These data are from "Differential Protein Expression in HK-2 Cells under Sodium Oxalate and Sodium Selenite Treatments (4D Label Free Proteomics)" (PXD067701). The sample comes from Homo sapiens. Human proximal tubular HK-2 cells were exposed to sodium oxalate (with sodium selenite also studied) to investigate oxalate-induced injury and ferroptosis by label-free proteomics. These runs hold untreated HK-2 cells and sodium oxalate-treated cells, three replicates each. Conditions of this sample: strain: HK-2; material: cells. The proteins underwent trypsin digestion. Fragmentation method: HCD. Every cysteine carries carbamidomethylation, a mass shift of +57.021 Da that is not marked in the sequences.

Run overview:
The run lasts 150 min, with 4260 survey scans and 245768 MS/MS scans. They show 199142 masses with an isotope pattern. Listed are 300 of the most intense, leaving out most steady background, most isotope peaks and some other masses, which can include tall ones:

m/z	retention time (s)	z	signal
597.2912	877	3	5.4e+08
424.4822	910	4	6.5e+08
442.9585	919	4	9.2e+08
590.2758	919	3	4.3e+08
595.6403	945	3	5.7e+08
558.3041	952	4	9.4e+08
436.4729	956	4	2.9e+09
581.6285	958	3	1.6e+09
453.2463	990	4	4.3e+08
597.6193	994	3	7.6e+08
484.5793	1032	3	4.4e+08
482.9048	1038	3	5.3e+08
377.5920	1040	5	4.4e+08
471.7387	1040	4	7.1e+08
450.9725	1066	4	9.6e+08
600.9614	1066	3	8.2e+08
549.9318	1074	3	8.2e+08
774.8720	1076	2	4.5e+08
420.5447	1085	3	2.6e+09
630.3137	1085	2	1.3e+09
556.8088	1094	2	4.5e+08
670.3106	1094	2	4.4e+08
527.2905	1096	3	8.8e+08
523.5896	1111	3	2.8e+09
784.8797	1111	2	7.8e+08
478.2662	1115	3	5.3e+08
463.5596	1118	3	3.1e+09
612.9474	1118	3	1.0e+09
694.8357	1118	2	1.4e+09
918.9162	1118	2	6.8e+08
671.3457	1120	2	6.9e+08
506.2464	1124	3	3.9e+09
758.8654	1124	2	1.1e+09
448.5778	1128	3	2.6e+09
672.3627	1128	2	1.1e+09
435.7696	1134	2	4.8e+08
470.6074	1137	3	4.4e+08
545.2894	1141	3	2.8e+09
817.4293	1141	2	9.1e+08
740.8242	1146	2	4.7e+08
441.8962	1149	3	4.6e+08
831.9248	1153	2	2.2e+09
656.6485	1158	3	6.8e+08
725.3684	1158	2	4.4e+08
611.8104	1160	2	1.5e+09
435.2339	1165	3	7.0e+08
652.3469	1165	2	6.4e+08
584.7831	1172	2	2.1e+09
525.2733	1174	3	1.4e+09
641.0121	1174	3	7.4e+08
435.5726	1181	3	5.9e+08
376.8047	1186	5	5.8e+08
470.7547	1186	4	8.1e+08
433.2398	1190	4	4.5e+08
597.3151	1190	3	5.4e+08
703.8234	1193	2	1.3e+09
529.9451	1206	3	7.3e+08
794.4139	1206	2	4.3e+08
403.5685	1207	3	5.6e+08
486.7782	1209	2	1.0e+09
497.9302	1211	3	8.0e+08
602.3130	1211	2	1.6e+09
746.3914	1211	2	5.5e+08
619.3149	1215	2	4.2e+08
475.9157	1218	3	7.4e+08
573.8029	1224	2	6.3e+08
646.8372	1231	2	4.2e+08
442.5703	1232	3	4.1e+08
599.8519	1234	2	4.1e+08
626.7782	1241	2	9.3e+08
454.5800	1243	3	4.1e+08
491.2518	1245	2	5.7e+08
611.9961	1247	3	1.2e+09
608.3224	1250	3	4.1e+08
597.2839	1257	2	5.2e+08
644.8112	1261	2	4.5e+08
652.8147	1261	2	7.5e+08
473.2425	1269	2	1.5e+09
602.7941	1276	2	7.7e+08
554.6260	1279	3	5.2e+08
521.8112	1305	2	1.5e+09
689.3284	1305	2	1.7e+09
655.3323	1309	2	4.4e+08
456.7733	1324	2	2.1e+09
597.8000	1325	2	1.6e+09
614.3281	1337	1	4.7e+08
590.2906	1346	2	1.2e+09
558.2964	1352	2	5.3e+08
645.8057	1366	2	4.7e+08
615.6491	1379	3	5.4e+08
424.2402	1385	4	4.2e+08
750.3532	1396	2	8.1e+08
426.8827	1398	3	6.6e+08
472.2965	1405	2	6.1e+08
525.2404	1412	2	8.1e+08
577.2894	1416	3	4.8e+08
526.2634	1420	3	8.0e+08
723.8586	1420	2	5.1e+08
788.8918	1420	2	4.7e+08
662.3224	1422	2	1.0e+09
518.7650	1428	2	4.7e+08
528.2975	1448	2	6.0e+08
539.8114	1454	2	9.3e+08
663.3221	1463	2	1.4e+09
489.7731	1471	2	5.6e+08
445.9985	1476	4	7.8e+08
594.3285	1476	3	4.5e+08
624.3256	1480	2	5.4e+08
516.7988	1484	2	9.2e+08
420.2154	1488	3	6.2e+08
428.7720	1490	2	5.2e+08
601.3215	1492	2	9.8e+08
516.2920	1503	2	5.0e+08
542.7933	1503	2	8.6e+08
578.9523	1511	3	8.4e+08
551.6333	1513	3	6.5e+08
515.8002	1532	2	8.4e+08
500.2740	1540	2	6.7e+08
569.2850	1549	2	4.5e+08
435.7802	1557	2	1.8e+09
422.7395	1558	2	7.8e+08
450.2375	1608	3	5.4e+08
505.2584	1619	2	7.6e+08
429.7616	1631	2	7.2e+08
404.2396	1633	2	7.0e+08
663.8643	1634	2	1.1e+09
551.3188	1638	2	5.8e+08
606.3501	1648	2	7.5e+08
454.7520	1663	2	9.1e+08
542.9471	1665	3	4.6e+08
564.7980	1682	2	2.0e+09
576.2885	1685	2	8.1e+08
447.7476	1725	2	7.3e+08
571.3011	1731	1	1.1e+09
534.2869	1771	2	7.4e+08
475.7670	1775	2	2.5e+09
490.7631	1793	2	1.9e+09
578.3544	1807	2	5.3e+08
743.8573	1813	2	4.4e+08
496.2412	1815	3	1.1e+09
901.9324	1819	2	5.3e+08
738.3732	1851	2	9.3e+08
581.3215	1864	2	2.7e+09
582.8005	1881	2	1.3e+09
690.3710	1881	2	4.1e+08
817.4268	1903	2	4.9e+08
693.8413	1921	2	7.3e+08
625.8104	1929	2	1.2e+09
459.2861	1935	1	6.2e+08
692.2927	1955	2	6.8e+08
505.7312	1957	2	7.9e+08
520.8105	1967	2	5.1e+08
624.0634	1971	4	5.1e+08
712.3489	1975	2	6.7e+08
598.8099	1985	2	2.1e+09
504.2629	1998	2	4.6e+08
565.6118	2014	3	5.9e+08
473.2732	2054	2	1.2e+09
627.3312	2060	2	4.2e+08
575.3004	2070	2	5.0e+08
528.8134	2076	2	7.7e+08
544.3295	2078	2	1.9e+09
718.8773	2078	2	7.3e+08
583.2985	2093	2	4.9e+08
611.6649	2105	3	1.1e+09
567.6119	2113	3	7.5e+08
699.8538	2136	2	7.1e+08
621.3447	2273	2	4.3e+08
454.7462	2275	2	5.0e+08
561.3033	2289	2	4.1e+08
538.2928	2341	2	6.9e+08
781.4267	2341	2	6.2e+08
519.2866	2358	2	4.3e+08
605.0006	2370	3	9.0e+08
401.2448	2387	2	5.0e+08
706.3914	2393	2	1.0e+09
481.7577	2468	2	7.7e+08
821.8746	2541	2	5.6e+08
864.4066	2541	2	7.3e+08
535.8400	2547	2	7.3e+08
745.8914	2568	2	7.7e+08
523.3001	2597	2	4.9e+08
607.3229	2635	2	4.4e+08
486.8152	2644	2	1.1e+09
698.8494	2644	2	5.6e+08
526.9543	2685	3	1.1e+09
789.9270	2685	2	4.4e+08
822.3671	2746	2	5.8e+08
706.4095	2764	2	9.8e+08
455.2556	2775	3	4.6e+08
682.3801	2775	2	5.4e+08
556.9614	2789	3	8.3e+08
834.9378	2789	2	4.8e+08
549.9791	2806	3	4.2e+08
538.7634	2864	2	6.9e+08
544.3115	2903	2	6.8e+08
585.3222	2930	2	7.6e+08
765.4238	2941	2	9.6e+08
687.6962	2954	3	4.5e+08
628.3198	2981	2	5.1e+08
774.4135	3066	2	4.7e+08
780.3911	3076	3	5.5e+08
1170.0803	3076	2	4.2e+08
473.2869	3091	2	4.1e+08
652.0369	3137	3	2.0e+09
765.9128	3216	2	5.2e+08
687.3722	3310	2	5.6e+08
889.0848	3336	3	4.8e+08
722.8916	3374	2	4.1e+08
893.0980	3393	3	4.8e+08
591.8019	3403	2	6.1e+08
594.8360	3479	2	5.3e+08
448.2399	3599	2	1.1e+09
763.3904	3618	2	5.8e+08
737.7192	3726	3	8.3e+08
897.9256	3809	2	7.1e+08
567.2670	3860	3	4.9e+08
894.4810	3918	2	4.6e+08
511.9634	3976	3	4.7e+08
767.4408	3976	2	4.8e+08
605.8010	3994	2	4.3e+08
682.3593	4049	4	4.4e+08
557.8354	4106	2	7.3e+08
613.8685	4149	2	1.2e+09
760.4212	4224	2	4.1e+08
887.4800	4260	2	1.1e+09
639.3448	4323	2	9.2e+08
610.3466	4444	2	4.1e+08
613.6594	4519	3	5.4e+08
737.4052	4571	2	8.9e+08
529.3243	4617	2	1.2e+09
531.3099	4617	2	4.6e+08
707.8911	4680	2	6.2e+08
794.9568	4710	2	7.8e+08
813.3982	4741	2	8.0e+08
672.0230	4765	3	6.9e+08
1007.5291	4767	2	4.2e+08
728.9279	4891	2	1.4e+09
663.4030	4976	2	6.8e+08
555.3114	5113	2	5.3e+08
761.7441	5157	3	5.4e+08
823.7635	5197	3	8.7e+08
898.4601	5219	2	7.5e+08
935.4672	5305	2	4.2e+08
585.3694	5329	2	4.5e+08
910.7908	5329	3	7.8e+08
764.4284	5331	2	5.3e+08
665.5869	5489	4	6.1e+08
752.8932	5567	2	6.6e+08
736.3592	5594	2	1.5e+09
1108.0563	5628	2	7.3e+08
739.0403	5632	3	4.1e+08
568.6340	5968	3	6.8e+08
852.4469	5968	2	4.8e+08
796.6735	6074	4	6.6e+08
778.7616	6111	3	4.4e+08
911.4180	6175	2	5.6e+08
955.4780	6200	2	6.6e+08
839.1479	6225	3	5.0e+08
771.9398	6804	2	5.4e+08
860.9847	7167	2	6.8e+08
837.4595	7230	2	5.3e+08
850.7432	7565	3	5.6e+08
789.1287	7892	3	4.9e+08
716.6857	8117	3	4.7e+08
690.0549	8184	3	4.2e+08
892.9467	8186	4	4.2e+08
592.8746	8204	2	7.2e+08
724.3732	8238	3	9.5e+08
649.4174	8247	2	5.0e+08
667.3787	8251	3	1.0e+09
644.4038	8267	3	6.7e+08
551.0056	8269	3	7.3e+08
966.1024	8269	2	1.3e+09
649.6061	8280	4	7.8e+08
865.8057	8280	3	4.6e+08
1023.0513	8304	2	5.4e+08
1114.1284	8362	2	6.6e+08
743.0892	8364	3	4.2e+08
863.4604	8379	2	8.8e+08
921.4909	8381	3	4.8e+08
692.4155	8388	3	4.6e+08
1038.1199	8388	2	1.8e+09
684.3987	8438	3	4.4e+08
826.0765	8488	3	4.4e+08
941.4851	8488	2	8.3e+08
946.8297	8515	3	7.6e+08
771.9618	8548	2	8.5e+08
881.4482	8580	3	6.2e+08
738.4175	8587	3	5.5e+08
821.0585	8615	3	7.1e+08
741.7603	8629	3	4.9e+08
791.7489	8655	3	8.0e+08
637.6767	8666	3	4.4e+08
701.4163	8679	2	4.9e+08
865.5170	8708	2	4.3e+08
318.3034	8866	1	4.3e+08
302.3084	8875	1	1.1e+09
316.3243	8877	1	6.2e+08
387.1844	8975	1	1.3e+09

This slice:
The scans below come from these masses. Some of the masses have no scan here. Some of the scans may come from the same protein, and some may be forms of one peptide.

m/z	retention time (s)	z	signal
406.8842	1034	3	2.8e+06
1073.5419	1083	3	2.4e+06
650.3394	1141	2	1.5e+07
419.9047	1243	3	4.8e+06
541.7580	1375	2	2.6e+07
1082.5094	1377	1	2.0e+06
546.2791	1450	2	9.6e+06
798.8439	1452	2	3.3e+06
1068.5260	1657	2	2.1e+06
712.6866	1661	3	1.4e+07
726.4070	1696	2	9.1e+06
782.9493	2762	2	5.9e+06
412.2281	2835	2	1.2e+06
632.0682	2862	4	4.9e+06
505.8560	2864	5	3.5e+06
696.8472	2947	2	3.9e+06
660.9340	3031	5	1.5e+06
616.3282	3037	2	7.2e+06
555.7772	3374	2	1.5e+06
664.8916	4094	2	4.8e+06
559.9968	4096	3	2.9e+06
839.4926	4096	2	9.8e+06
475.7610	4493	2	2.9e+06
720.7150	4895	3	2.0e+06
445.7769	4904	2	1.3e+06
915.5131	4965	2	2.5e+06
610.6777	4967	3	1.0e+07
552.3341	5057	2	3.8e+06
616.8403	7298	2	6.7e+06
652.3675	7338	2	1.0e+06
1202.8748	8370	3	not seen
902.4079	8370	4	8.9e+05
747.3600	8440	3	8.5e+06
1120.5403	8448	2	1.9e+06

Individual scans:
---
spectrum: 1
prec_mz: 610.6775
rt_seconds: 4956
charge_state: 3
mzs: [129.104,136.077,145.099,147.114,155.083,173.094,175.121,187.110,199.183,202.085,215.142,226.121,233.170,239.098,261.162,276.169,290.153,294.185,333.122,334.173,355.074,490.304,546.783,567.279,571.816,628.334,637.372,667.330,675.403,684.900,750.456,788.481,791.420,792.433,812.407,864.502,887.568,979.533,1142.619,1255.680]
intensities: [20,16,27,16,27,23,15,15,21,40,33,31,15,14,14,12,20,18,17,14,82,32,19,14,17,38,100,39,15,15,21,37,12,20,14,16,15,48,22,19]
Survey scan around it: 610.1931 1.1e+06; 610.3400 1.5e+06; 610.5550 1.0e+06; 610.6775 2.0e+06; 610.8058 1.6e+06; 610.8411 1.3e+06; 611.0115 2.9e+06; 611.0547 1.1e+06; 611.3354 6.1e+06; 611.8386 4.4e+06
Sequences that fit: {"ATAAFILANEHNVALFK": "good, 90%"}
Source protein: Importin-5 (IPO5, O00410)
Interpreted peaks: 129.104 (y1-H2O); 145.099 (a2); 147.114 (y1); 155.083 (b2-H2O); 173.094 (b2); 226.121 (b3-H2O); 294.185 (y2); 571.816 (y10(2+)); 684.900 (y12(2+)); 1142.619 (y10); 1255.680 (y11)

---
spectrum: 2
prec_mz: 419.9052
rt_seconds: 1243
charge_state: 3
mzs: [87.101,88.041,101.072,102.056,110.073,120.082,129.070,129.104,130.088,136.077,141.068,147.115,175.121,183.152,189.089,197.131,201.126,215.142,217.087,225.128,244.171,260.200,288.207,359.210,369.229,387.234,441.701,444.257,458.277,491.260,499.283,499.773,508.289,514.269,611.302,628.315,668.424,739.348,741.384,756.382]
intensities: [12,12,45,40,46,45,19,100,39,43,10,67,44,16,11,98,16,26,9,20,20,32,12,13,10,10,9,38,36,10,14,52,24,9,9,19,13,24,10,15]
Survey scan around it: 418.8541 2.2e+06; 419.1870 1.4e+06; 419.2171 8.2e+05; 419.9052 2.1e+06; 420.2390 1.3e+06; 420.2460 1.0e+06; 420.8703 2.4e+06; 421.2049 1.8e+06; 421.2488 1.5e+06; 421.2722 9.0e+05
Sequences that fit: {"ELQNLRDEIK": "firm, 99%"}
Source protein: Syntaxin-4 (STX4, Q12846)
Interpreted peaks: 88.041 (imm. D); 101.072 (imm. Q); 102.056 (a1); 129.104 (y1-H2O); 130.088 (y1-NH3); 147.115 (y1); 215.142 (a2); 225.128 (b2-H2O); 260.200 (y2); 387.234 (y6(2+)); 444.257 (y7(2+)); 499.283 (y8-H2O(2+)); 499.773 (y8-NH3(2+)); 508.289 (y8(2+)); 514.269 (internal LRDE)

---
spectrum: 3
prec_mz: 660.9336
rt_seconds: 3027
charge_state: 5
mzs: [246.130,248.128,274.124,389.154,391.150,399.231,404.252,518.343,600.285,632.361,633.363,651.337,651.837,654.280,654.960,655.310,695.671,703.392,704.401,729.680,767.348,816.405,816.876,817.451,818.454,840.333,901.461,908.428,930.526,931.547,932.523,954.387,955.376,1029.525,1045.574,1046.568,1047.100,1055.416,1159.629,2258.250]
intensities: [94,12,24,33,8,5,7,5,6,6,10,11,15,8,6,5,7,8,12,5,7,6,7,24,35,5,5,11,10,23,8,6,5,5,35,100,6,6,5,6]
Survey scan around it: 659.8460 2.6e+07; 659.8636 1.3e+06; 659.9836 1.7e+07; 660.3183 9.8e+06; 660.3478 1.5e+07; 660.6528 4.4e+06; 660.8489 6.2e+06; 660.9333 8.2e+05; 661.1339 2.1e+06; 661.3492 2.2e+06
Sequences that fit: {"KEIQWESLTTSAAEGAHPSPLMPHENPASGK": "tentative, 45%", "other": "tentative, 55%"}
Source protein: G-protein coupled receptor 143 (GPR143, P51810), if the peptide is right
Interpreted peaks: 695.671 (y21(3+)); 816.405 (b15(2+))

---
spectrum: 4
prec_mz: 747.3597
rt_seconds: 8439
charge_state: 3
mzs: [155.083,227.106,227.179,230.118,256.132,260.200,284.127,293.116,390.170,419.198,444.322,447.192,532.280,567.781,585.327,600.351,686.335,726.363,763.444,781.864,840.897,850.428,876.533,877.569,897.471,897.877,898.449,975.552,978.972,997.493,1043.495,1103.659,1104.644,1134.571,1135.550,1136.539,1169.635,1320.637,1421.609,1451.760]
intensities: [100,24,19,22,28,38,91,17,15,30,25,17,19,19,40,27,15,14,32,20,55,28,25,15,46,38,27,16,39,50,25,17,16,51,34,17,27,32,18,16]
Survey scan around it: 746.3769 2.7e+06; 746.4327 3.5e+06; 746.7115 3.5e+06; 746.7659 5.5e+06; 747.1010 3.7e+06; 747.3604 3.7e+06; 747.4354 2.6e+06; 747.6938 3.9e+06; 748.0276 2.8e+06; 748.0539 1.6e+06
Sequences that fit: {"GPEYLTQMWHFMCDALIK": "firm, 99%"}
Source protein: Importin-5 (IPO5, O00410)
Interpreted peaks: 155.083 (b2); 227.106 (internal PE); 227.179 (internal LI); 256.132 (a3); 260.200 (y2); 284.127 (b3); 293.116 (internal EY); 390.170 (internal PEY); 419.198 (a4); 444.322 (y4); 447.192 (b4); 567.781 (y9(2+)); 781.864 (y12-NH3(2+)); 840.897 (y13(2+)); 850.428 (y7); 978.972 (y15(2+)); 997.493 (y8); 1043.495 (y16(2+)); 1320.637 (y10)

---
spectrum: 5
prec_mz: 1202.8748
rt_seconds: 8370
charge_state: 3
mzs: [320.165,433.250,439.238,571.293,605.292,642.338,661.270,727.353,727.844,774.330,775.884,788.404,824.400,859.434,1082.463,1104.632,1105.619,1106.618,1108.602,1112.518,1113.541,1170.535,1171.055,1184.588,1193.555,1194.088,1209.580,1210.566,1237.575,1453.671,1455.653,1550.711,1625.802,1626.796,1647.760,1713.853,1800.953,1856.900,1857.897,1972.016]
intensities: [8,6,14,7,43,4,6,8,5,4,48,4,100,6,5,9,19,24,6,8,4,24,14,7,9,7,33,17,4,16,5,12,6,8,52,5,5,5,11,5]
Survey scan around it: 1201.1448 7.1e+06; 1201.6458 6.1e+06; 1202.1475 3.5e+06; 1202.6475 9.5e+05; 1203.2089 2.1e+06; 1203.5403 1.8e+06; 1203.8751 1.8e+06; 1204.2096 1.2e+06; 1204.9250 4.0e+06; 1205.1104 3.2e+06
Sequences that fit: {"TVSDCCPDFWDFCLGVPPPFPPIQGCMHGGR": "tentative, 60%", "other": "tentative, 40%"}
Source protein: Tubulointerstitial nephritis antigen-like (TINAGL1, Q9GZM7), if the peptide is right
Interpreted peaks: 439.238 (internal PPPF); 605.292 (y11(2+)); 661.270 (internal PDFWD); 727.353 (y13(2+)); 774.330 (y7); 775.884 (y14(2+)); 824.400 (y15(2+)); 1112.518 (y10); 1209.580 (y11); 1453.671 (y13); 1550.711 (y14); 1647.760 (y15)

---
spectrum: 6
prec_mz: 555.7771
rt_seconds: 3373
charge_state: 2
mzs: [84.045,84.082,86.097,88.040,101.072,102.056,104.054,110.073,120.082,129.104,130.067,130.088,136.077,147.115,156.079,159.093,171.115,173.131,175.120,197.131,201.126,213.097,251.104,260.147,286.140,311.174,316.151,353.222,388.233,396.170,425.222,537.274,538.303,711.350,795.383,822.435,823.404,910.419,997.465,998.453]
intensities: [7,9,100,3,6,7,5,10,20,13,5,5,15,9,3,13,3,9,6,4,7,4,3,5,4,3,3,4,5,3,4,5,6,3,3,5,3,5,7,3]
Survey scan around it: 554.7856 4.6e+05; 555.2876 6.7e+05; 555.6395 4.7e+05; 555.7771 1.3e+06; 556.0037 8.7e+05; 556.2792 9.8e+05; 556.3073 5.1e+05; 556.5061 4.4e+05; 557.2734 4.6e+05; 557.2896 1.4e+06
Sequences that fit: {"ISDMWTMVK": "tentative, 60%", "other": "tentative, 40%"}
Source protein: Nuclear pore complex protein Nup93 (NUP93, Q8N1F7), if the peptide is right
Interpreted peaks: 84.082 (imm. K-NH3); 86.097 (imm. L/I); 88.040 (imm. D); 104.054 (imm. M); 129.104 (y1-H2O); 130.088 (y1-NH3); 147.115 (y1); 159.093 (imm. W); 173.131 (a2); 201.126 (b2); 316.151 (b3); 795.383 (y6); 910.419 (y7); 997.465 (y8)

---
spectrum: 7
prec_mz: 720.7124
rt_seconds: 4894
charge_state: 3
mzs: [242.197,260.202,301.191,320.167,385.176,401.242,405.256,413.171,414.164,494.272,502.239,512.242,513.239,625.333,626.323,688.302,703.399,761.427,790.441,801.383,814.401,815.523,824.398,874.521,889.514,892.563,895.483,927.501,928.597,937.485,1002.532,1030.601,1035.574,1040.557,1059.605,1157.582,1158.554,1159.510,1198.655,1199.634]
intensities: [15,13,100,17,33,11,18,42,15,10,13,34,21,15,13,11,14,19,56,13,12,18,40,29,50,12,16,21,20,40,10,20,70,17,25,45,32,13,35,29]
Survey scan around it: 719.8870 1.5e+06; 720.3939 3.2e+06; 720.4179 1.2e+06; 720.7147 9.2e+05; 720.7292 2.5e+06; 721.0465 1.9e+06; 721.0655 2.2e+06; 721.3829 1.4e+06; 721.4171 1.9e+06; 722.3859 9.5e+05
Sequences that fit: {"IYHCNINSQGVICLDILK": "good, 85%", "other": "speculative, 15%"}
Source protein: Ubiquitin-conjugating enzyme E2 E2 (UBE2E2, Q96LR5) (or a close relative)
Interpreted peaks: 260.202 (y2); 688.302 (b5); 761.427 (y6); 801.383 (b6); 874.521 (y7); 1030.601 (y9)
Likely co-fragmented peptide: VGSHITGGDIYGIVSENSLIK, charge 3, m/z 720.39; its peaks: 790.441 (y7); 824.398 (b9); 889.514 (y8); 937.485 (b10); 1157.582 (b12)

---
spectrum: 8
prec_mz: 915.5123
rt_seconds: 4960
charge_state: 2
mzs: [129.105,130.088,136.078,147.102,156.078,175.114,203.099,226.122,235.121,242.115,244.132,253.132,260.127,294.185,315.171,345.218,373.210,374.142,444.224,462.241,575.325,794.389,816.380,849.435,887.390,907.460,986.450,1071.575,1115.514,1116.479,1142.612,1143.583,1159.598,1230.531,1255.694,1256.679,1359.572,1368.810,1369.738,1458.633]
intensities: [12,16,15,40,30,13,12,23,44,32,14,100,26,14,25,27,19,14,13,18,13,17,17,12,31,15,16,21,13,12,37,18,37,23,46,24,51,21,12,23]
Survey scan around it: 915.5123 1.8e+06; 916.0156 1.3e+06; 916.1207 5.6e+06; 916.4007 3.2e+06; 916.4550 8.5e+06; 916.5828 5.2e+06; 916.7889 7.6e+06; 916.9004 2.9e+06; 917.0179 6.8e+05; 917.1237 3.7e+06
Same neutral mass as scan 1, in a different charge state and at about the same time. The peaks in common include that scan's y2, y10 and y11.
Sequences that fit: {"ATAAFILANEHNVALFK": "good, 90%"}
Source protein: Importin-5 (IPO5, O00410)
Interpreted peaks: 129.105 (y1-H2O); 130.088 (y1-NH3); 226.122 (b3-H2O); 244.132 (b3); 294.185 (y2); 315.171 (b4); 462.241 (b5); 575.325 (b6); 1071.575 (y9); 1142.612 (y10); 1255.694 (y11)
Likely co-fragmented peptide: MNQVEDEVFEEFCR, charge 2, m/z 916.40; its peaks: 887.390 (y6); 986.450 (y7); 1230.531 (y9); 1359.572 (y10); 1458.633 (y11)

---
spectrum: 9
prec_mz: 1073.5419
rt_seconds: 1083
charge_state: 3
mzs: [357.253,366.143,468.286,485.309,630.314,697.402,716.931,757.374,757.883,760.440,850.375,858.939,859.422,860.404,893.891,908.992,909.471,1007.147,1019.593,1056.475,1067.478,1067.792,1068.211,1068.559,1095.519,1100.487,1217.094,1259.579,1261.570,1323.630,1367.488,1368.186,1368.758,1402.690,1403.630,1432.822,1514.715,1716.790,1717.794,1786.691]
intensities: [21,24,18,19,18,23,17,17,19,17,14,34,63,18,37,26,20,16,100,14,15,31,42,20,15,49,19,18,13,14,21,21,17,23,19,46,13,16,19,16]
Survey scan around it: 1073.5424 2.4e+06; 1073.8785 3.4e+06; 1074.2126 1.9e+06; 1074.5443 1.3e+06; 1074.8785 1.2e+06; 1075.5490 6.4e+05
Sequences that fit: {"SLENETLNKEEDCHSPTSKPPKPDQPLK": "good, 90%"}
Source protein: Eukaryotic translation initiation factor 4B (EIF4B, P23588)
Interpreted peaks: 357.253 (y3); 468.286 (y4-NH3); 485.309 (y4); 697.402 (y6); 760.440 (y14(2+)); 850.375 (b14(2+)); 893.891 (b15(2+)); 1019.593 (y9); 1095.519 (y19(2+)); 1100.487 (b19(2+)); 1261.570 (b22(2+)); 1432.822 (y13)

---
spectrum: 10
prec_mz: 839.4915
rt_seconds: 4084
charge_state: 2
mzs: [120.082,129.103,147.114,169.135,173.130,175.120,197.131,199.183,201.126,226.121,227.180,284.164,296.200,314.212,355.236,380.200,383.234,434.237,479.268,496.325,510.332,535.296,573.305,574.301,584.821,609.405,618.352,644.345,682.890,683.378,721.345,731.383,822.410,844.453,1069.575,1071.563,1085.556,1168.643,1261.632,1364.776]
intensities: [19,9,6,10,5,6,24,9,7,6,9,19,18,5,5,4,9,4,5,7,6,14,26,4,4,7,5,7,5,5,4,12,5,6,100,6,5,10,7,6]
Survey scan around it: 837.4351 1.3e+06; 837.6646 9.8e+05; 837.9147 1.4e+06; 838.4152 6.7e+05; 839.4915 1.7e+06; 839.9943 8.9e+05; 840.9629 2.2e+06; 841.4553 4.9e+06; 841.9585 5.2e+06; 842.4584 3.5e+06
Sequences that fit: {"LLSPVVPQISAPQSNK": "firm, 99%"}
Source protein: Nuclear pore complex protein Nup93 (NUP93, Q8N1F7)
Interpreted peaks: 129.103 (y1-H2O); 147.114 (y1); 169.135 (internal PV-CO); 173.130 (internal LS-CO); 197.131 (internal PV); 199.183 (a2); 201.126 (internal LS); 226.121 (internal PQ); 227.180 (b2); 284.164 (internal SPV); 296.200 (b3-H2O); 314.212 (b3); 383.234 (internal SPVV); 510.332 (b5); 535.296 (y10(2+)); 573.305 (y5); 584.821 (y11(2+)); 609.405 (b6); 644.345 (y6); 682.890 (y13(2+)); 731.383 (y7); 844.453 (y8); 1069.575 (y10); 1168.643 (y11); 1364.776 (y13)

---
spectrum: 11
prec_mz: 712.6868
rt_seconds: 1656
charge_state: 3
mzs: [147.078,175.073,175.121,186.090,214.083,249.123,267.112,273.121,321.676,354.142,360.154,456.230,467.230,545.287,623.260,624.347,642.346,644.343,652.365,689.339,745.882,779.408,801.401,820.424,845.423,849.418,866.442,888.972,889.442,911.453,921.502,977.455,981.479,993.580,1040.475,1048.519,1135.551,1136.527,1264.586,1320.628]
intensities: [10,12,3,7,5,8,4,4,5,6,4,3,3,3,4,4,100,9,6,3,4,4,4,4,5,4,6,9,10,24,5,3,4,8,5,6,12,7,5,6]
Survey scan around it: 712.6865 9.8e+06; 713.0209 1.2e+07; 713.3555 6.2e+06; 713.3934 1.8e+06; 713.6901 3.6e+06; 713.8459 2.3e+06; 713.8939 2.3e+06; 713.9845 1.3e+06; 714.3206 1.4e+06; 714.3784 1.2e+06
Sequences that fit: {"SSGQSAQLLSHEPGDPPCLR": "firm, 99%"}
Source protein: Nuclear pore complex protein Nup93 (NUP93, Q8N1F7)
Interpreted peaks: 147.078 (a2); 175.073 (b2); 175.121 (y1); 186.090 (internal GQ); 214.083 (b3-H2O); 267.112 (internal HE); 273.121 (internal SGQ); 321.676 (y5(2+)); 354.142 (internal SHE); 360.154 (b4); 456.230 (y8(2+)); 467.230 (internal LSHE); 545.287 (y4); 642.346 (y5); 689.339 (y12(2+)); 745.882 (y13(2+)); 801.401 (y14-NH3(2+)); 845.423 (y15(2+)); 911.453 (y8); 981.479 (y18(2+)); 1040.475 (y9); 1264.586 (y11)

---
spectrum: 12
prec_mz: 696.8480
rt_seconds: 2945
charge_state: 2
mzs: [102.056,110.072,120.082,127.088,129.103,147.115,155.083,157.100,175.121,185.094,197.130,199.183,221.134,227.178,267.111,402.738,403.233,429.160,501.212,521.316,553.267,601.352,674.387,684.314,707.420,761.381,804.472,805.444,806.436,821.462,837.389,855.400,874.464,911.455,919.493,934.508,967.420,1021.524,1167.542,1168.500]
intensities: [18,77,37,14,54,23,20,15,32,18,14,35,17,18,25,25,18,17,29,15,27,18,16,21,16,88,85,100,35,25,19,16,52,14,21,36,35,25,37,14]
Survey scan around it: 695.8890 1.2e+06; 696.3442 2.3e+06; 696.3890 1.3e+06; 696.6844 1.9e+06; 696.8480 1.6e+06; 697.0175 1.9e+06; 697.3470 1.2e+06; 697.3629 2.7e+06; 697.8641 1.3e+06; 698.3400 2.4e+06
Sequences that fit: {"EAGNFICQALNR": "good, 90%"}
Source protein: Hydroxymethylglutaryl-CoA lyase, mitochondrial (HMGCL, P35914)
Interpreted peaks: 102.056 (a1); 120.082 (imm. F); 175.121 (y1); 501.212 (b5-H2O); 601.352 (y5); 761.381 (y6); 874.464 (y7); 1021.524 (y8)

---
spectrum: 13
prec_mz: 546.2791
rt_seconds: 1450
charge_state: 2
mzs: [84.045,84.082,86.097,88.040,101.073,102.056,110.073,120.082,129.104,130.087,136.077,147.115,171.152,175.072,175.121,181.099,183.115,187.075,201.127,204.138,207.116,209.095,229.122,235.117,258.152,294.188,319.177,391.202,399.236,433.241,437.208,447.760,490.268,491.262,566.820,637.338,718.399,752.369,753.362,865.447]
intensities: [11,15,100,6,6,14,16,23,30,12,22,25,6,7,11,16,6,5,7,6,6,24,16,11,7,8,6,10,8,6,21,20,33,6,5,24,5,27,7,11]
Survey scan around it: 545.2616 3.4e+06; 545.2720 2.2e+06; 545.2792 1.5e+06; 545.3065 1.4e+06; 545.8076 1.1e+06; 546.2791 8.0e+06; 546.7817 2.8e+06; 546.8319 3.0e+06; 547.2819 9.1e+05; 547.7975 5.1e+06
Sequences that fit: {"EPLDFGGTQK": "firm, 99%"}
Source protein: Beta-hexosaminidase subunit beta (HEXB, P07686)
Interpreted peaks: 84.045 (imm. E-H2O); 84.082 (imm. K-NH3); 86.097 (imm. L/I); 88.040 (imm. D); 101.073 (imm. Q); 102.056 (a1); 120.082 (imm. F); 129.104 (y1-H2O); 130.087 (y1-NH3); 147.115 (y1); 201.127 (internal LD-CO); 209.095 (b2-H2O); 229.122 (internal LD); 258.152 (y2-NH3); 319.177 (y6(2+)); 433.241 (y4); 437.208 (b4-H2O); 490.268 (y5); 637.338 (y6); 752.369 (y7); 865.447 (y8)

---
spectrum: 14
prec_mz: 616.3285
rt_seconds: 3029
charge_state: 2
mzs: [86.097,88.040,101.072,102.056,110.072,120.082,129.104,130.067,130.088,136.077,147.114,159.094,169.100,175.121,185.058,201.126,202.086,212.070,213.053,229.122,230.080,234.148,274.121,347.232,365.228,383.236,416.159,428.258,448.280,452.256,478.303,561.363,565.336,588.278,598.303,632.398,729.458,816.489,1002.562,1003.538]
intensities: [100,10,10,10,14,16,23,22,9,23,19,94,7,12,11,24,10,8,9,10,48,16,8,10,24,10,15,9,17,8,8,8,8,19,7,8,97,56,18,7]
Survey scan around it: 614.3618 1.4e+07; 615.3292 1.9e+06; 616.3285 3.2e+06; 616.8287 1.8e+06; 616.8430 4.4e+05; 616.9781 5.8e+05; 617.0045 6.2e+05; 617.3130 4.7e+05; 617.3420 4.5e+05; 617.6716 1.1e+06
Sequences that fit: {"DNWSPALTISK": "firm, 99%"}
Source protein: Ubiquitin-conjugating enzyme E2 E2 (UBE2E2, Q96LR5) (or a close relative)
Interpreted peaks: 86.097 (imm. L/I); 88.040 (a1); 129.104 (y1-H2O); 130.088 (y1-NH3); 147.114 (y1); 159.094 (imm. W); 169.100 (internal PA); 201.126 (internal IS); 202.086 (a2); 212.070 (b2-H2O); 213.053 (b2-NH3); 230.080 (b2); 234.148 (y2); 274.121 (internal WS); 347.232 (y3); 365.228 (y7(2+)); 416.159 (b3); 448.280 (y4); 561.363 (y5); 632.398 (y6); 729.458 (y7); 816.489 (y8); 1002.562 (y9)

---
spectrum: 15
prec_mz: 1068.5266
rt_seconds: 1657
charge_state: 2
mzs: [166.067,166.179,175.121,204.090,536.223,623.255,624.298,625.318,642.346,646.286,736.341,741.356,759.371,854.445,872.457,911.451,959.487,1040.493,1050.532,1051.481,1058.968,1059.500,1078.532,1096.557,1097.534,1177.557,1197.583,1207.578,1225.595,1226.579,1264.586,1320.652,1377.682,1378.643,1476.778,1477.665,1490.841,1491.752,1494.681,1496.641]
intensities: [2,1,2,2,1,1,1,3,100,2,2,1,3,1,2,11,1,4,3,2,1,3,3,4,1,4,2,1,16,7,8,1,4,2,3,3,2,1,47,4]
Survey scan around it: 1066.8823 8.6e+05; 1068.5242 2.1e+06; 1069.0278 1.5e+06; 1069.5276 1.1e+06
The same neutral mass as scan 11, at another charge and at about the same time. The peaks in common include that scan's y1, y5, y8, y9 and y11.
Sequences that fit: {"SSGQSAQLLSHEPGDPPCLR": "good, 90%"}
Source protein: Nuclear pore complex protein Nup93 (NUP93, Q8N1F7)
Interpreted peaks: 175.121 (y1); 625.318 (y5-NH3); 642.346 (y5); 646.286 (b7); 741.356 (b8-H2O); 759.371 (b8); 854.445 (b9-H2O); 872.457 (b9); 911.451 (y8); 959.487 (b10); 1040.493 (y9); 1078.532 (b11-H2O); 1096.557 (b11); 1177.557 (y10); 1207.578 (b12-H2O); 1225.595 (b12); 1264.586 (y11); 1377.682 (y12); 1477.665 (b15-NH3)

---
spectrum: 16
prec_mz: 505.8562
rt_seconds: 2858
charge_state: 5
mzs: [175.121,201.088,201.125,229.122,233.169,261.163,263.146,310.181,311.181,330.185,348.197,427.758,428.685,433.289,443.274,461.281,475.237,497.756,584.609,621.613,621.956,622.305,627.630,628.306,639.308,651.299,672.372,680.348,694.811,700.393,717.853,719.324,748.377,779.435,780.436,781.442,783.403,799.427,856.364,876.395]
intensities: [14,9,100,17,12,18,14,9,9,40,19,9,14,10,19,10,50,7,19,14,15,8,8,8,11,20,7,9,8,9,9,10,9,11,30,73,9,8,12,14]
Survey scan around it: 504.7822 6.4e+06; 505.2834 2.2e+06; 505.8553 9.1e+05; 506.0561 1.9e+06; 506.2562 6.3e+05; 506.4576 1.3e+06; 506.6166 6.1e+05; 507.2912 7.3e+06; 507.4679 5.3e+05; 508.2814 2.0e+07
Sequences that fit: {"IFSIIAEGEMHEAIKHEDPCAK": "good, 90%"}
Source protein: Importin-5 (IPO5, O00410)
Interpreted peaks: 201.088 (internal AE); 201.125 (y2-NH3); 233.169 (a2); 261.163 (b2); 330.185 (b3-H2O); 348.197 (b3); 428.685 (y7(2+)); 443.274 (b4-H2O); 461.281 (b4); 475.237 (y4); 584.609 (y15(3+)); 627.630 (y16(3+)); 651.299 (y17(3+)); 717.853 (y12(2+)); 719.324 (y6); 856.364 (y7); 876.395 (y15(2+))

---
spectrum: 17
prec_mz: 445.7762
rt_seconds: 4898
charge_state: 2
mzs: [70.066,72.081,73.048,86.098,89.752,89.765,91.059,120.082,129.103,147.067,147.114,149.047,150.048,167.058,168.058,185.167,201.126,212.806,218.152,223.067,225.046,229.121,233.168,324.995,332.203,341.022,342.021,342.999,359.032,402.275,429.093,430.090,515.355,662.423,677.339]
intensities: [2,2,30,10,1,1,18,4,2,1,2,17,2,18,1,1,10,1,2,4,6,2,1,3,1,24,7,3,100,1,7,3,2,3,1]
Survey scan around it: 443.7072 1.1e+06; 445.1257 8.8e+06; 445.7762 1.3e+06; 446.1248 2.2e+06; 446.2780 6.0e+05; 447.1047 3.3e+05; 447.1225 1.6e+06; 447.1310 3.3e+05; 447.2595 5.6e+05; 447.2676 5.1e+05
Sequences that fit: {"DLFLAIAK": "good, 85%", "other": "speculative, 15%"}
Source protein: Ras-related protein Rab-5B (RAB5B, P61020)
Interpreted peaks: 86.098 (imm. L/I); 120.082 (imm. F); 129.103 (y1-H2O); 147.114 (y1); 201.126 (a2); 218.152 (y2); 229.121 (b2); 402.275 (y4); 515.355 (y5); 662.423 (y6)

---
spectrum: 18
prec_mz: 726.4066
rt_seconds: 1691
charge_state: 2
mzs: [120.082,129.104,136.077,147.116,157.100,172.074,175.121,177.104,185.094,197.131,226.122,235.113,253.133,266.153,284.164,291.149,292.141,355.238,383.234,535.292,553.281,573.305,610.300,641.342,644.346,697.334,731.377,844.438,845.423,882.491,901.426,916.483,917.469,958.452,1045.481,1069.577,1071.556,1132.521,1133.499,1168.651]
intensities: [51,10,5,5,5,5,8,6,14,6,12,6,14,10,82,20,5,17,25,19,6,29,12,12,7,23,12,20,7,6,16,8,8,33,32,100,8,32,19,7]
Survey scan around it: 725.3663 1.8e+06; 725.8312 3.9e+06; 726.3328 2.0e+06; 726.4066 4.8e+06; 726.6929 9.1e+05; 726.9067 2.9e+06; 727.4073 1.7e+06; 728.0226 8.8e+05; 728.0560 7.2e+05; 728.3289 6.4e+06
Relative to scan 10, this peptide measures about 226.17 Da lighter. The peaks in common include scan 10's y1, y5, y6, y7, y10, y10(2+) and y11. Shifted by that mass: scan 10's b5 to 284.164 (b3 here), b6 to 383.234 (b4 here).
Sequences that fit: {"SPVVPQISAPQSNK": "firm, 99%"}
Source protein: Nuclear pore complex protein Nup93 (NUP93, Q8N1F7)
Interpreted peaks: 129.104 (y1-H2O); 147.116 (y1); 157.100 (a2); 185.094 (b2); 197.131 (internal PV); 226.122 (internal PQ); 266.153 (b3-H2O); 284.164 (b3); 355.238 (a4); 383.234 (b4); 535.292 (y10(2+)); 573.305 (y5); 644.346 (y6); 731.377 (y7); 1069.577 (y10); 1168.651 (y11)

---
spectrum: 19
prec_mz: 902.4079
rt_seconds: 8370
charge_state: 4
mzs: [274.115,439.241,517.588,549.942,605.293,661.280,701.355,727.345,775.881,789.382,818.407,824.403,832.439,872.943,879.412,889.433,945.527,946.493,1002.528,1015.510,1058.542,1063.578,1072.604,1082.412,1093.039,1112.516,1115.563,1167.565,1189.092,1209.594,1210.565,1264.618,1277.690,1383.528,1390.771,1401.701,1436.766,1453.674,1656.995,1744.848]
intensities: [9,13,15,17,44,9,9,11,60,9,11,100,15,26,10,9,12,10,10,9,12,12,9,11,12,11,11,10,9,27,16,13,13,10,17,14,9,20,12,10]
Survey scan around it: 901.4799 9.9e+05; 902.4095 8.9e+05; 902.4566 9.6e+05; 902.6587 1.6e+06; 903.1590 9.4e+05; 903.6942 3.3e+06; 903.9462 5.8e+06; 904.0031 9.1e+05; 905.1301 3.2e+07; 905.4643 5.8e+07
Sequences that fit: {"TVSDCCPDFWDFCLGVPPPFPPIQGCMHGGR": "tentative, 60%", "other": "tentative, 40%"}
Source protein: Tubulointerstitial nephritis antigen-like (TINAGL1, Q9GZM7), if the peptide is right
Interpreted peaks: 439.241 (internal PPPF); 517.588 (y14(3+)); 549.942 (y15(3+)); 605.293 (y11(2+)); 727.345 (y13(2+)); 775.881 (y14(2+)); 824.403 (y15(2+)); 1082.412 (b9); 1112.516 (y10); 1209.594 (y11); 1383.528 (b11); 1453.674 (y13)

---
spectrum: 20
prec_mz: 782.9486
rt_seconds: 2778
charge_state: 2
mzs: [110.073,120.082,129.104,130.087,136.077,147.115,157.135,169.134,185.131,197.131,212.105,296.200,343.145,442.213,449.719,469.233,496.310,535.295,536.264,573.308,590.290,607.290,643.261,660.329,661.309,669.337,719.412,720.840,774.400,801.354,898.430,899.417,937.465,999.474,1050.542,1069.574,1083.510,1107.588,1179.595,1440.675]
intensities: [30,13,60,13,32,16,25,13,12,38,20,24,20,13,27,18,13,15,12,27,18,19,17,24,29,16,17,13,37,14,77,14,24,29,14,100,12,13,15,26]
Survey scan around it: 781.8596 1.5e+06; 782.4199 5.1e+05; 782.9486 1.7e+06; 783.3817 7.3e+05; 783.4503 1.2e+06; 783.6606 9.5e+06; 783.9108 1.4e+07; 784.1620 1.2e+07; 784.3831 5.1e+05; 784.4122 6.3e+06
Sequences that fit: {"LSPVVPQISAPQSNK": "tentative, 45%", "other": "tentative, 55%"}
Source protein: Nuclear pore complex protein Nup93 (NUP93, Q8N1F7), if the peptide is right
Interpreted peaks: 129.104 (y1-H2O); 130.087 (y1-NH3); 147.115 (y1); 496.310 (b5); 535.295 (y10(2+)); 573.308 (y5); 1069.574 (y10)

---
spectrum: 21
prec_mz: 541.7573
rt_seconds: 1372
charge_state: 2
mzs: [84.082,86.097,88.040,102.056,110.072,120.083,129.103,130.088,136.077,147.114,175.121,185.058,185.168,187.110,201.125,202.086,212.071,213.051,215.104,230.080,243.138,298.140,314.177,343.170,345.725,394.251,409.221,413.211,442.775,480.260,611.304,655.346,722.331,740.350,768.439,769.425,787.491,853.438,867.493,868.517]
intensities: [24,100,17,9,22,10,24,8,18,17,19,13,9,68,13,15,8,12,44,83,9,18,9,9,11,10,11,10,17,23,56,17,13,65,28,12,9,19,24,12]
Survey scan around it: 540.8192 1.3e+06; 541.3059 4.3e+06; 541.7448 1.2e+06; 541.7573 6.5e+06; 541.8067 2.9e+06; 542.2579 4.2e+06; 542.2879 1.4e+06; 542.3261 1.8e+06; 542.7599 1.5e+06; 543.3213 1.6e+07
Sequences that fit: {"DNIEMAYAR": "firm, 99%"}
Source protein: Nuclear pore complex protein Nup93 (NUP93, Q8N1F7)
Interpreted peaks: 86.097 (imm. L/I); 88.040 (a1); 102.056 (imm. E); 136.077 (imm. Y); 175.121 (y1); 202.086 (a2); 212.071 (b2-H2O); 213.051 (b2-NH3); 230.080 (b2); 243.138 (internal IE); 343.170 (b3); 409.221 (y3); 480.260 (y4); 611.304 (y5); 722.331 (y6-H2O); 740.350 (y6); 853.438 (y7)

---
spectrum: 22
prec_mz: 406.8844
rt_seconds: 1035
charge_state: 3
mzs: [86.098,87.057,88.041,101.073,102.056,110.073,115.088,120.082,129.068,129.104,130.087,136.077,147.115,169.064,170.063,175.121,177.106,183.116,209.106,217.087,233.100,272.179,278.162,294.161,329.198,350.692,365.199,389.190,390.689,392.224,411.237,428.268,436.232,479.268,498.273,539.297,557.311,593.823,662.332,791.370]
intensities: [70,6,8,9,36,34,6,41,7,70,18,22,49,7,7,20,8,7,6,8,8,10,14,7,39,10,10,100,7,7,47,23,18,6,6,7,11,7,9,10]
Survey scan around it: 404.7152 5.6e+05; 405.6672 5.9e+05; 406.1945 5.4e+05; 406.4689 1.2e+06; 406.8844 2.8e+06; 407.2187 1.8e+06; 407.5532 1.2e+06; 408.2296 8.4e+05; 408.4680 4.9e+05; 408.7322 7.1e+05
Sequences that fit: {"AGVHAPEEVGPR": "firm, 99%"}
Source protein: Vacuolar ATPase assembly protein VMA22 (VMA22, Q96NT0)
Interpreted peaks: 101.073 (a2); 102.056 (imm. E); 110.073 (imm. H); 129.068 (b2); 175.121 (y1); 272.179 (y2); 294.161 (internal GVH); 329.198 (y3); 365.199 (b4); 411.237 (y4-NH3); 428.268 (y4); 436.232 (b5); 539.297 (y5-H2O); 557.311 (y5); 662.332 (b7); 791.370 (b8)

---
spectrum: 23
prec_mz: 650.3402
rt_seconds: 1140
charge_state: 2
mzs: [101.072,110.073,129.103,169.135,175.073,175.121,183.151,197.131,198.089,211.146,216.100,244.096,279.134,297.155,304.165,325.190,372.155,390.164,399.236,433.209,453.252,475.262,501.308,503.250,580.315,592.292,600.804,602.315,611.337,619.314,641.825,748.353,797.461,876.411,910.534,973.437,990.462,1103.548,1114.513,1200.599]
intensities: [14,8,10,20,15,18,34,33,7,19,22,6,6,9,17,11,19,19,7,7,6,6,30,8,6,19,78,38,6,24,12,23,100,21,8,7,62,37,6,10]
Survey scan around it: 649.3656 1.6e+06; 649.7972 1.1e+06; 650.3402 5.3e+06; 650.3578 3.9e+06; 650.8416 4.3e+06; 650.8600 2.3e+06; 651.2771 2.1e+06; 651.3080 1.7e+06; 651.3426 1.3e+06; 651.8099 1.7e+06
Sequences that fit: {"VPLNQESVEER": "firm, 99%"}
Source protein: Nuclear pore complex protein Nup93 (NUP93, Q8N1F7)
Interpreted peaks: 101.072 (imm. Q); 169.135 (a2); 175.121 (y1); 183.151 (internal PL-CO); 197.131 (b2); 211.146 (internal PL); 304.165 (y2); 325.190 (internal PLN); 372.155 (internal NQE); 433.209 (y3); 453.252 (internal PLNQ); 592.292 (y10-NH3(2+)); 600.804 (y10(2+)); 619.314 (y5); 641.825 (p-NH3(2+)); 748.353 (y6); 876.411 (y7); 973.437 (y8-NH3); 990.462 (y8); 1103.548 (y9); 1200.599 (y10)

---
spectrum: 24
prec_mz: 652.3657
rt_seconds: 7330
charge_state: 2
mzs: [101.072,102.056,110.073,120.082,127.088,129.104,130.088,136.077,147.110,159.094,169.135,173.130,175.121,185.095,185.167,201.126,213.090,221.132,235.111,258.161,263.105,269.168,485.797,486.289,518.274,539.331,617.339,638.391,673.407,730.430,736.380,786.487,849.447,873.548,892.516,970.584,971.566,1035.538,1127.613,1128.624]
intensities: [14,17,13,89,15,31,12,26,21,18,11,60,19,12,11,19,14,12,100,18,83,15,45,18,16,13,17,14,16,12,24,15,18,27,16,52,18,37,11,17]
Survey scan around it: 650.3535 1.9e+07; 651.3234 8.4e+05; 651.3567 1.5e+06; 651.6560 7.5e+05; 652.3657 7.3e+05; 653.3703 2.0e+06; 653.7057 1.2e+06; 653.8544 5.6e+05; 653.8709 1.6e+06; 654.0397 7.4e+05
Sequences that fit: {"DFAPSLLQVWK": "fair, 80%", "other": "speculative, 20%"}
Source protein: Regulator of nonsense transcripts 2 (UPF2, Q9HAU5), if the peptide is right
Interpreted peaks: 101.072 (imm. Q); 120.082 (imm. F); 129.104 (y1-H2O); 130.088 (y1-NH3); 159.094 (imm. W); 173.130 (internal SL-CO); 185.095 (internal PS); 201.126 (internal SL); 235.111 (a2); 263.105 (b2); 485.797 (y8(2+)); 638.391 (internal PSLLQV); 673.407 (y5); 786.487 (y6); 970.584 (y8)

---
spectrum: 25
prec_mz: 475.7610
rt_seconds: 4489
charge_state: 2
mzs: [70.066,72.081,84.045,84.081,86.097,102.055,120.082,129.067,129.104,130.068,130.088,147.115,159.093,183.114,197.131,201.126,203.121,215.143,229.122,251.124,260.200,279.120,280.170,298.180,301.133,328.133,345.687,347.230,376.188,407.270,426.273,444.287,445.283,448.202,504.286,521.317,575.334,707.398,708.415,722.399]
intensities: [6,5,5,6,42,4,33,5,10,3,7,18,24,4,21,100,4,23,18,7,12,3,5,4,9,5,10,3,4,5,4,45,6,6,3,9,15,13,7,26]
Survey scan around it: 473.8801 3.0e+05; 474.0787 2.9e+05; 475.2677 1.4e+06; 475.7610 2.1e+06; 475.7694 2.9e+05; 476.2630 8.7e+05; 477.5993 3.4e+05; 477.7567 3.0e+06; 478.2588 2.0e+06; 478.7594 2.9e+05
Sequences that fit: {"DLFMPSLK": "good, 90%", "DIFMPSLK": "speculative, 10%"}
The sequence fits with Ile and with Leu.
Source protein: Importin-5 (IPO5, O00410) (or a close relative)
Interpreted peaks for the first candidate: 70.066 (imm. P); 84.081 (imm. K-NH3); 86.097 (imm. L/I); 120.082 (imm. F); 129.104 (y1-H2O); 130.088 (y1-NH3); 147.115 (y1); 201.126 (a2); 229.122 (b2); 251.124 (internal FM-CO); 260.200 (y2); 279.120 (internal FM); 280.170 (internal PSL-H2O); 298.180 (internal PSL); 347.230 (y3); 376.188 (b3); 426.273 (y4-H2O); 444.287 (y4); 575.334 (y5); 722.399 (y6)

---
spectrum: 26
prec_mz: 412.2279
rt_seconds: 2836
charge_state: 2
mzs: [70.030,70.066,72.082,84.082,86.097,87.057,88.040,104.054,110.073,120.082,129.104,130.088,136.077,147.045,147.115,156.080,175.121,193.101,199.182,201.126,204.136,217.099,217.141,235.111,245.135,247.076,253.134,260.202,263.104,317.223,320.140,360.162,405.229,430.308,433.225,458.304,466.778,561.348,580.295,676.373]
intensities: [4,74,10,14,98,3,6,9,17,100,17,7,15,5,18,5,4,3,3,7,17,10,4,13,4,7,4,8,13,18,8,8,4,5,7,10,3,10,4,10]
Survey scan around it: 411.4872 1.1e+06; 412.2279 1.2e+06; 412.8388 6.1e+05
Sequences that fit: {"FDMILGK": "firm, 99%"}
Source protein: Nuclear pore complex protein Nup93 (NUP93, Q8N1F7)
Interpreted peaks: 84.082 (imm. K-NH3); 86.097 (imm. L/I); 88.040 (imm. D); 104.054 (imm. M); 120.082 (imm. F); 129.104 (y1-H2O); 130.088 (y1-NH3); 147.115 (y1); 204.136 (y2); 217.141 (internal MI-CO); 235.111 (a2); 245.135 (internal MI); 247.076 (internal DM); 263.104 (b2); 317.223 (y3); 360.162 (internal DMI); 430.308 (y4); 561.348 (y5); 676.373 (y6)

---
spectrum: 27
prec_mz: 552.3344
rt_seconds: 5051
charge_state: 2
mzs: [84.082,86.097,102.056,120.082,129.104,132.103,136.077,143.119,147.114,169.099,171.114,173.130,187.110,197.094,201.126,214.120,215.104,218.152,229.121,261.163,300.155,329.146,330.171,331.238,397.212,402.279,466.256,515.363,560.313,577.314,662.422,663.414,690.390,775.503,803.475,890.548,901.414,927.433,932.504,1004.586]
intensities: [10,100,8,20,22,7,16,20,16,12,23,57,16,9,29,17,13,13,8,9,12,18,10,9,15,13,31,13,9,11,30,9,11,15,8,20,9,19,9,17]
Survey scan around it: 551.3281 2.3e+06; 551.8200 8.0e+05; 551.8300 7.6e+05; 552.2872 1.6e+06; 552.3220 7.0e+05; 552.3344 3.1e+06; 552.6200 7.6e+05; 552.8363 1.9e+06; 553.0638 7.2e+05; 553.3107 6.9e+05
Compared with scan 17, this peptide measures about 213.12 Da heavier. Shared peaks include scan 17's y1, y2, y4, y5 and y6.
Sequences that fit: {"VNDLFLAIAK": "firm, 99%"}
Source protein: Ras-related protein Rab-5B (RAB5B, P61020)
Interpreted peaks: 84.082 (imm. K-NH3); 86.097 (imm. L/I); 120.082 (imm. F); 129.104 (y1-H2O); 147.114 (y1); 197.094 (b2-NH3); 201.126 (y2-NH3); 214.120 (b2); 218.152 (y2); 229.121 (internal DL); 261.163 (internal LF); 329.146 (b3); 331.238 (y3); 402.279 (y4); 515.363 (y5); 662.422 (y6); 775.503 (y7); 890.548 (y8); 1004.586 (y9)

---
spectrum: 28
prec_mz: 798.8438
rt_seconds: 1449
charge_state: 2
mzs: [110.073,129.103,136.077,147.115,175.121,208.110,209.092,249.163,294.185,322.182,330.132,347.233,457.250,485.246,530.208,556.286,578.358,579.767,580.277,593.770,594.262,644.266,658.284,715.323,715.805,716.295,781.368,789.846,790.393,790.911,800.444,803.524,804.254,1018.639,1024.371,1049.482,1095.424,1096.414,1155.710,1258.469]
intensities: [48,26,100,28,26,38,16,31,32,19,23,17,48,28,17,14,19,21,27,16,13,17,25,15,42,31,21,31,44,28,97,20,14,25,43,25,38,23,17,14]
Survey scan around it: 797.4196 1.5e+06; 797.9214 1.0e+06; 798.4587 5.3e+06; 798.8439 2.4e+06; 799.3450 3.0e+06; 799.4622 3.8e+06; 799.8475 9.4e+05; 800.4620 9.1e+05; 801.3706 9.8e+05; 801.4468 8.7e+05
Sequences that fit: {"QPLYAGYCNHENM": "fair, 75%", "other": "speculative, 25%"}
Source protein: Beta-hexosaminidase subunit beta (HEXB, P07686), if the peptide is right
Interpreted peaks: 110.073 (imm. H); 136.077 (imm. Y); 208.110 (b2-H2O); 209.092 (b2-NH3); 322.182 (b3-NH3); 485.246 (b4-NH3); 530.208 (y4); 556.286 (b5-NH3); 593.770 (b10-H2O(2+)); 594.262 (b10-NH3(2+)); 658.284 (b11-H2O(2+)); 715.805 (b12-NH3(2+)); 1024.371 (y8); 1258.469 (y10)

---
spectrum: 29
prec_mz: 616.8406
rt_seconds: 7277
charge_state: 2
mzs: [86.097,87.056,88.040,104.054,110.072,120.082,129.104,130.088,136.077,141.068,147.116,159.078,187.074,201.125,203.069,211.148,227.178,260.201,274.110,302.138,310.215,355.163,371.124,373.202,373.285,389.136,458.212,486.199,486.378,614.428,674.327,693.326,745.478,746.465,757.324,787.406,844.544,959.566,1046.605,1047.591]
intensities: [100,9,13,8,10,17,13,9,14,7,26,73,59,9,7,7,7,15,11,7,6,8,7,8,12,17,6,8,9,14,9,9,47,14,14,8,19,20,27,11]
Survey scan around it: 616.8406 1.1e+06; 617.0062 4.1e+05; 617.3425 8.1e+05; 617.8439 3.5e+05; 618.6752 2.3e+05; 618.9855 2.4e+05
Sequences that fit: {"DASDVMQLLLK": "firm, 99%"}
Source protein: Importin-5 (IPO5, O00410)
Interpreted peaks: 86.097 (imm. L/I); 88.040 (a1); 104.054 (imm. M); 129.104 (y1-H2O); 130.088 (y1-NH3); 147.116 (y1); 159.078 (a2); 187.074 (b2); 203.069 (internal SD); 227.178 (internal LL); 260.201 (y2); 274.110 (b3); 302.138 (internal SDV); 371.124 (b4-H2O); 373.285 (y3); 389.136 (b4); 486.378 (y4); 614.428 (y5); 745.478 (y6); 844.544 (y7); 959.566 (y8); 1046.605 (y9)

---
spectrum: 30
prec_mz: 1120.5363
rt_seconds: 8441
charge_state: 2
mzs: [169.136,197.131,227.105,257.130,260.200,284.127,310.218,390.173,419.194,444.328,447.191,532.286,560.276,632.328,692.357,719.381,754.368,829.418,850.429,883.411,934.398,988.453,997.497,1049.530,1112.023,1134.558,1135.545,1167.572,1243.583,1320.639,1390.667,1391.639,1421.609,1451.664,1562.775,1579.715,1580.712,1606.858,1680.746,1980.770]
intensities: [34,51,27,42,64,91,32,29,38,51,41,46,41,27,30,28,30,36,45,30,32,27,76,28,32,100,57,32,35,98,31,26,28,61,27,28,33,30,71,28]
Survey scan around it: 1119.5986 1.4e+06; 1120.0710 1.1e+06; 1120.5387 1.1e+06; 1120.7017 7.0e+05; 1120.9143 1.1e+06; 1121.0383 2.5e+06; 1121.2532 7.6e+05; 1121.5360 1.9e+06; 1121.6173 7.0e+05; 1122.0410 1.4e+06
Same neutral mass as scan 4, at another charge and at about the same time. Recurring here: scan 4's b3, b4, y2, y4, y7, y8 and y10.
Sequences that fit: {"GPEYLTQMWHFMCDALIK": "firm, 99%"}
Source protein: Importin-5 (IPO5, O00410)
Interpreted peaks: 227.105 (internal PE); 260.200 (y2); 284.127 (b3); 419.194 (a4); 444.328 (y4); 447.191 (b4); 560.276 (b5); 719.381 (y6); 850.429 (y7); 934.398 (b15(2+)); 997.497 (y8); 1112.023 (p-NH3(2+)); 1134.558 (y9); 1243.583 (b10); 1320.639 (y10); 1451.664 (y11); 1579.715 (y12); 1580.712 (y12 13C)

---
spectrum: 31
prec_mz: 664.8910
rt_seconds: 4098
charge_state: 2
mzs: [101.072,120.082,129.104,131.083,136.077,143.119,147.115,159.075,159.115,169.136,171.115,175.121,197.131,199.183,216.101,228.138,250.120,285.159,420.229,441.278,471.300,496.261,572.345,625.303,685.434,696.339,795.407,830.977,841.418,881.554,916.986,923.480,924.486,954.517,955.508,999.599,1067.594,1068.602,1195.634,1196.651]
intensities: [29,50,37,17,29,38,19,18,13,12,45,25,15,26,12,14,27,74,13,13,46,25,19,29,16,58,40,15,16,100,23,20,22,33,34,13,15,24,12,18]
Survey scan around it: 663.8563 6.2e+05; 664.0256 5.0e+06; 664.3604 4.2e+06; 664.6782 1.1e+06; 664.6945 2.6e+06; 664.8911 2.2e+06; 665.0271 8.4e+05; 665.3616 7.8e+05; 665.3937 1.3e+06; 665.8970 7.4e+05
Sequences that fit: {"GINYPVLTPNLK": "firm, 99%"}
Source protein: Hydroxymethylglutaryl-CoA lyase, mitochondrial (HMGCL, P35914)
Interpreted peaks: 129.104 (y1-H2O); 136.077 (imm. Y); 143.119 (a2); 147.115 (y1); 171.115 (b2); 285.159 (b3); 441.278 (y8(2+)); 471.300 (y4); 572.345 (y5); 685.434 (y6); 881.554 (y8)

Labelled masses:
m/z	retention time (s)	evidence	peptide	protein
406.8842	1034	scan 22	AGVHAPEEVGPR	VMA22
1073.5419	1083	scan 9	SLENETLNKEEDCHSPTSKPPKPDQPLK	EIF4B
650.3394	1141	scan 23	VPLNQESVEER	NUP93
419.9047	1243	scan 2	ELQNLRDEIK	STX4
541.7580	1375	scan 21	DNIEMAYAR	NUP93
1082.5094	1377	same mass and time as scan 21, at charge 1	DNIEMAYAR	NUP93
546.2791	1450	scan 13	EPLDFGGTQK	HEXB
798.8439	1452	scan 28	QPLYAGYCNHENM (uncertain)	HEXB, if the peptide is right
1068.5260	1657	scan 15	SSGQSAQLLSHEPGDPPCLR	NUP93
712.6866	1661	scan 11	SSGQSAQLLSHEPGDPPCLR	NUP93
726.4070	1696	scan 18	SPVVPQISAPQSNK	NUP93
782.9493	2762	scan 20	LSPVVPQISAPQSNK (only a guess)	NUP93, if the peptide is right
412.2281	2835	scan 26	FDMILGK	NUP93
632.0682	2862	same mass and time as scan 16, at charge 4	IFSIIAEGEMHEAIKHEDPCAK	IPO5
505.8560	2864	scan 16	IFSIIAEGEMHEAIKHEDPCAK	IPO5
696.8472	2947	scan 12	EAGNFICQALNR	HMGCL
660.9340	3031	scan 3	KEIQWESLTTSAAEGAHPSPLMPHENPASGK (only a guess)	GPR143, if the peptide is right
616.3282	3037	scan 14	DNWSPALTISK	UBE2E2 (or a close relative)
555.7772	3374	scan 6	ISDMWTMVK (uncertain)	NUP93, if the peptide is right
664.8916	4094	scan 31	GINYPVLTPNLK	HMGCL
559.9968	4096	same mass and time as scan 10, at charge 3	LLSPVVPQISAPQSNK	NUP93
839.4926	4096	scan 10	LLSPVVPQISAPQSNK	NUP93
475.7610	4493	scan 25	DLFMPSLK	IPO5 (or a close relative)
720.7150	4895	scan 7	IYHCNINSQGVICLDILK	UBE2E2 (or a close relative)
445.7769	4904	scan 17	DLFLAIAK	RAB5B
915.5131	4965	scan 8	ATAAFILANEHNVALFK	IPO5
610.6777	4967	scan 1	ATAAFILANEHNVALFK	IPO5
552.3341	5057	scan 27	VNDLFLAIAK	RAB5B
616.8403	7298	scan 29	DASDVMQLLLK	IPO5
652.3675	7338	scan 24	DFAPSLLQVWK (uncertain)	UPF2, if the peptide is right
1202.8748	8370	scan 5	TVSDCCPDFWDFCLGVPPPFPPIQGCMHGGR (uncertain)	TINAGL1, if the peptide is right
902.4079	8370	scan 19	TVSDCCPDFWDFCLGVPPPFPPIQGCMHGGR (uncertain)	TINAGL1, if the peptide is right
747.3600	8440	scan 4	GPEYLTQMWHFMCDALIK	IPO5
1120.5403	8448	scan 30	GPEYLTQMWHFMCDALIK	IPO5

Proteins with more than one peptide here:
- Scans 1, 4, 8, 16, 25, 29 and 30: 5 peptides of Importin-5 (IPO5, O00410). These scans cover residues 196-212, 532-539, 576-586, 738-755 and 1038-1059 of its 1097 residues. 1 of the peptides could also come from a close relative.
- Scans 7 and 14: 2 peptides of Ubiquitin-conjugating enzyme E2 E2 (UBE2E2, Q96LR5). These scans cover residues 127-155 of its 201 residues. Each could also come from a close relative.
- Scans 10, 11, 15, 18, 21, 23 and 26: 6 peptides of Nuclear pore complex protein Nup93 (NUP93, Q8N1F7). These scans cover residues 179-187, 505-524, 580-586, 645-660 and 720-730 of its 819 residues. Scans 6 and 20 may belong here too.
- Scans 12 and 31: 2 peptides of Hydroxymethylglutaryl-CoA lyase, mitochondrial (HMGCL, P35914). These scans cover residues 100-111 and 301-312 of its 325 residues.
- Scans 17 and 27: 2 peptides of Ras-related protein Rab-5B (RAB5B, P61020). These scans cover residues 170-179 of its 215 residues.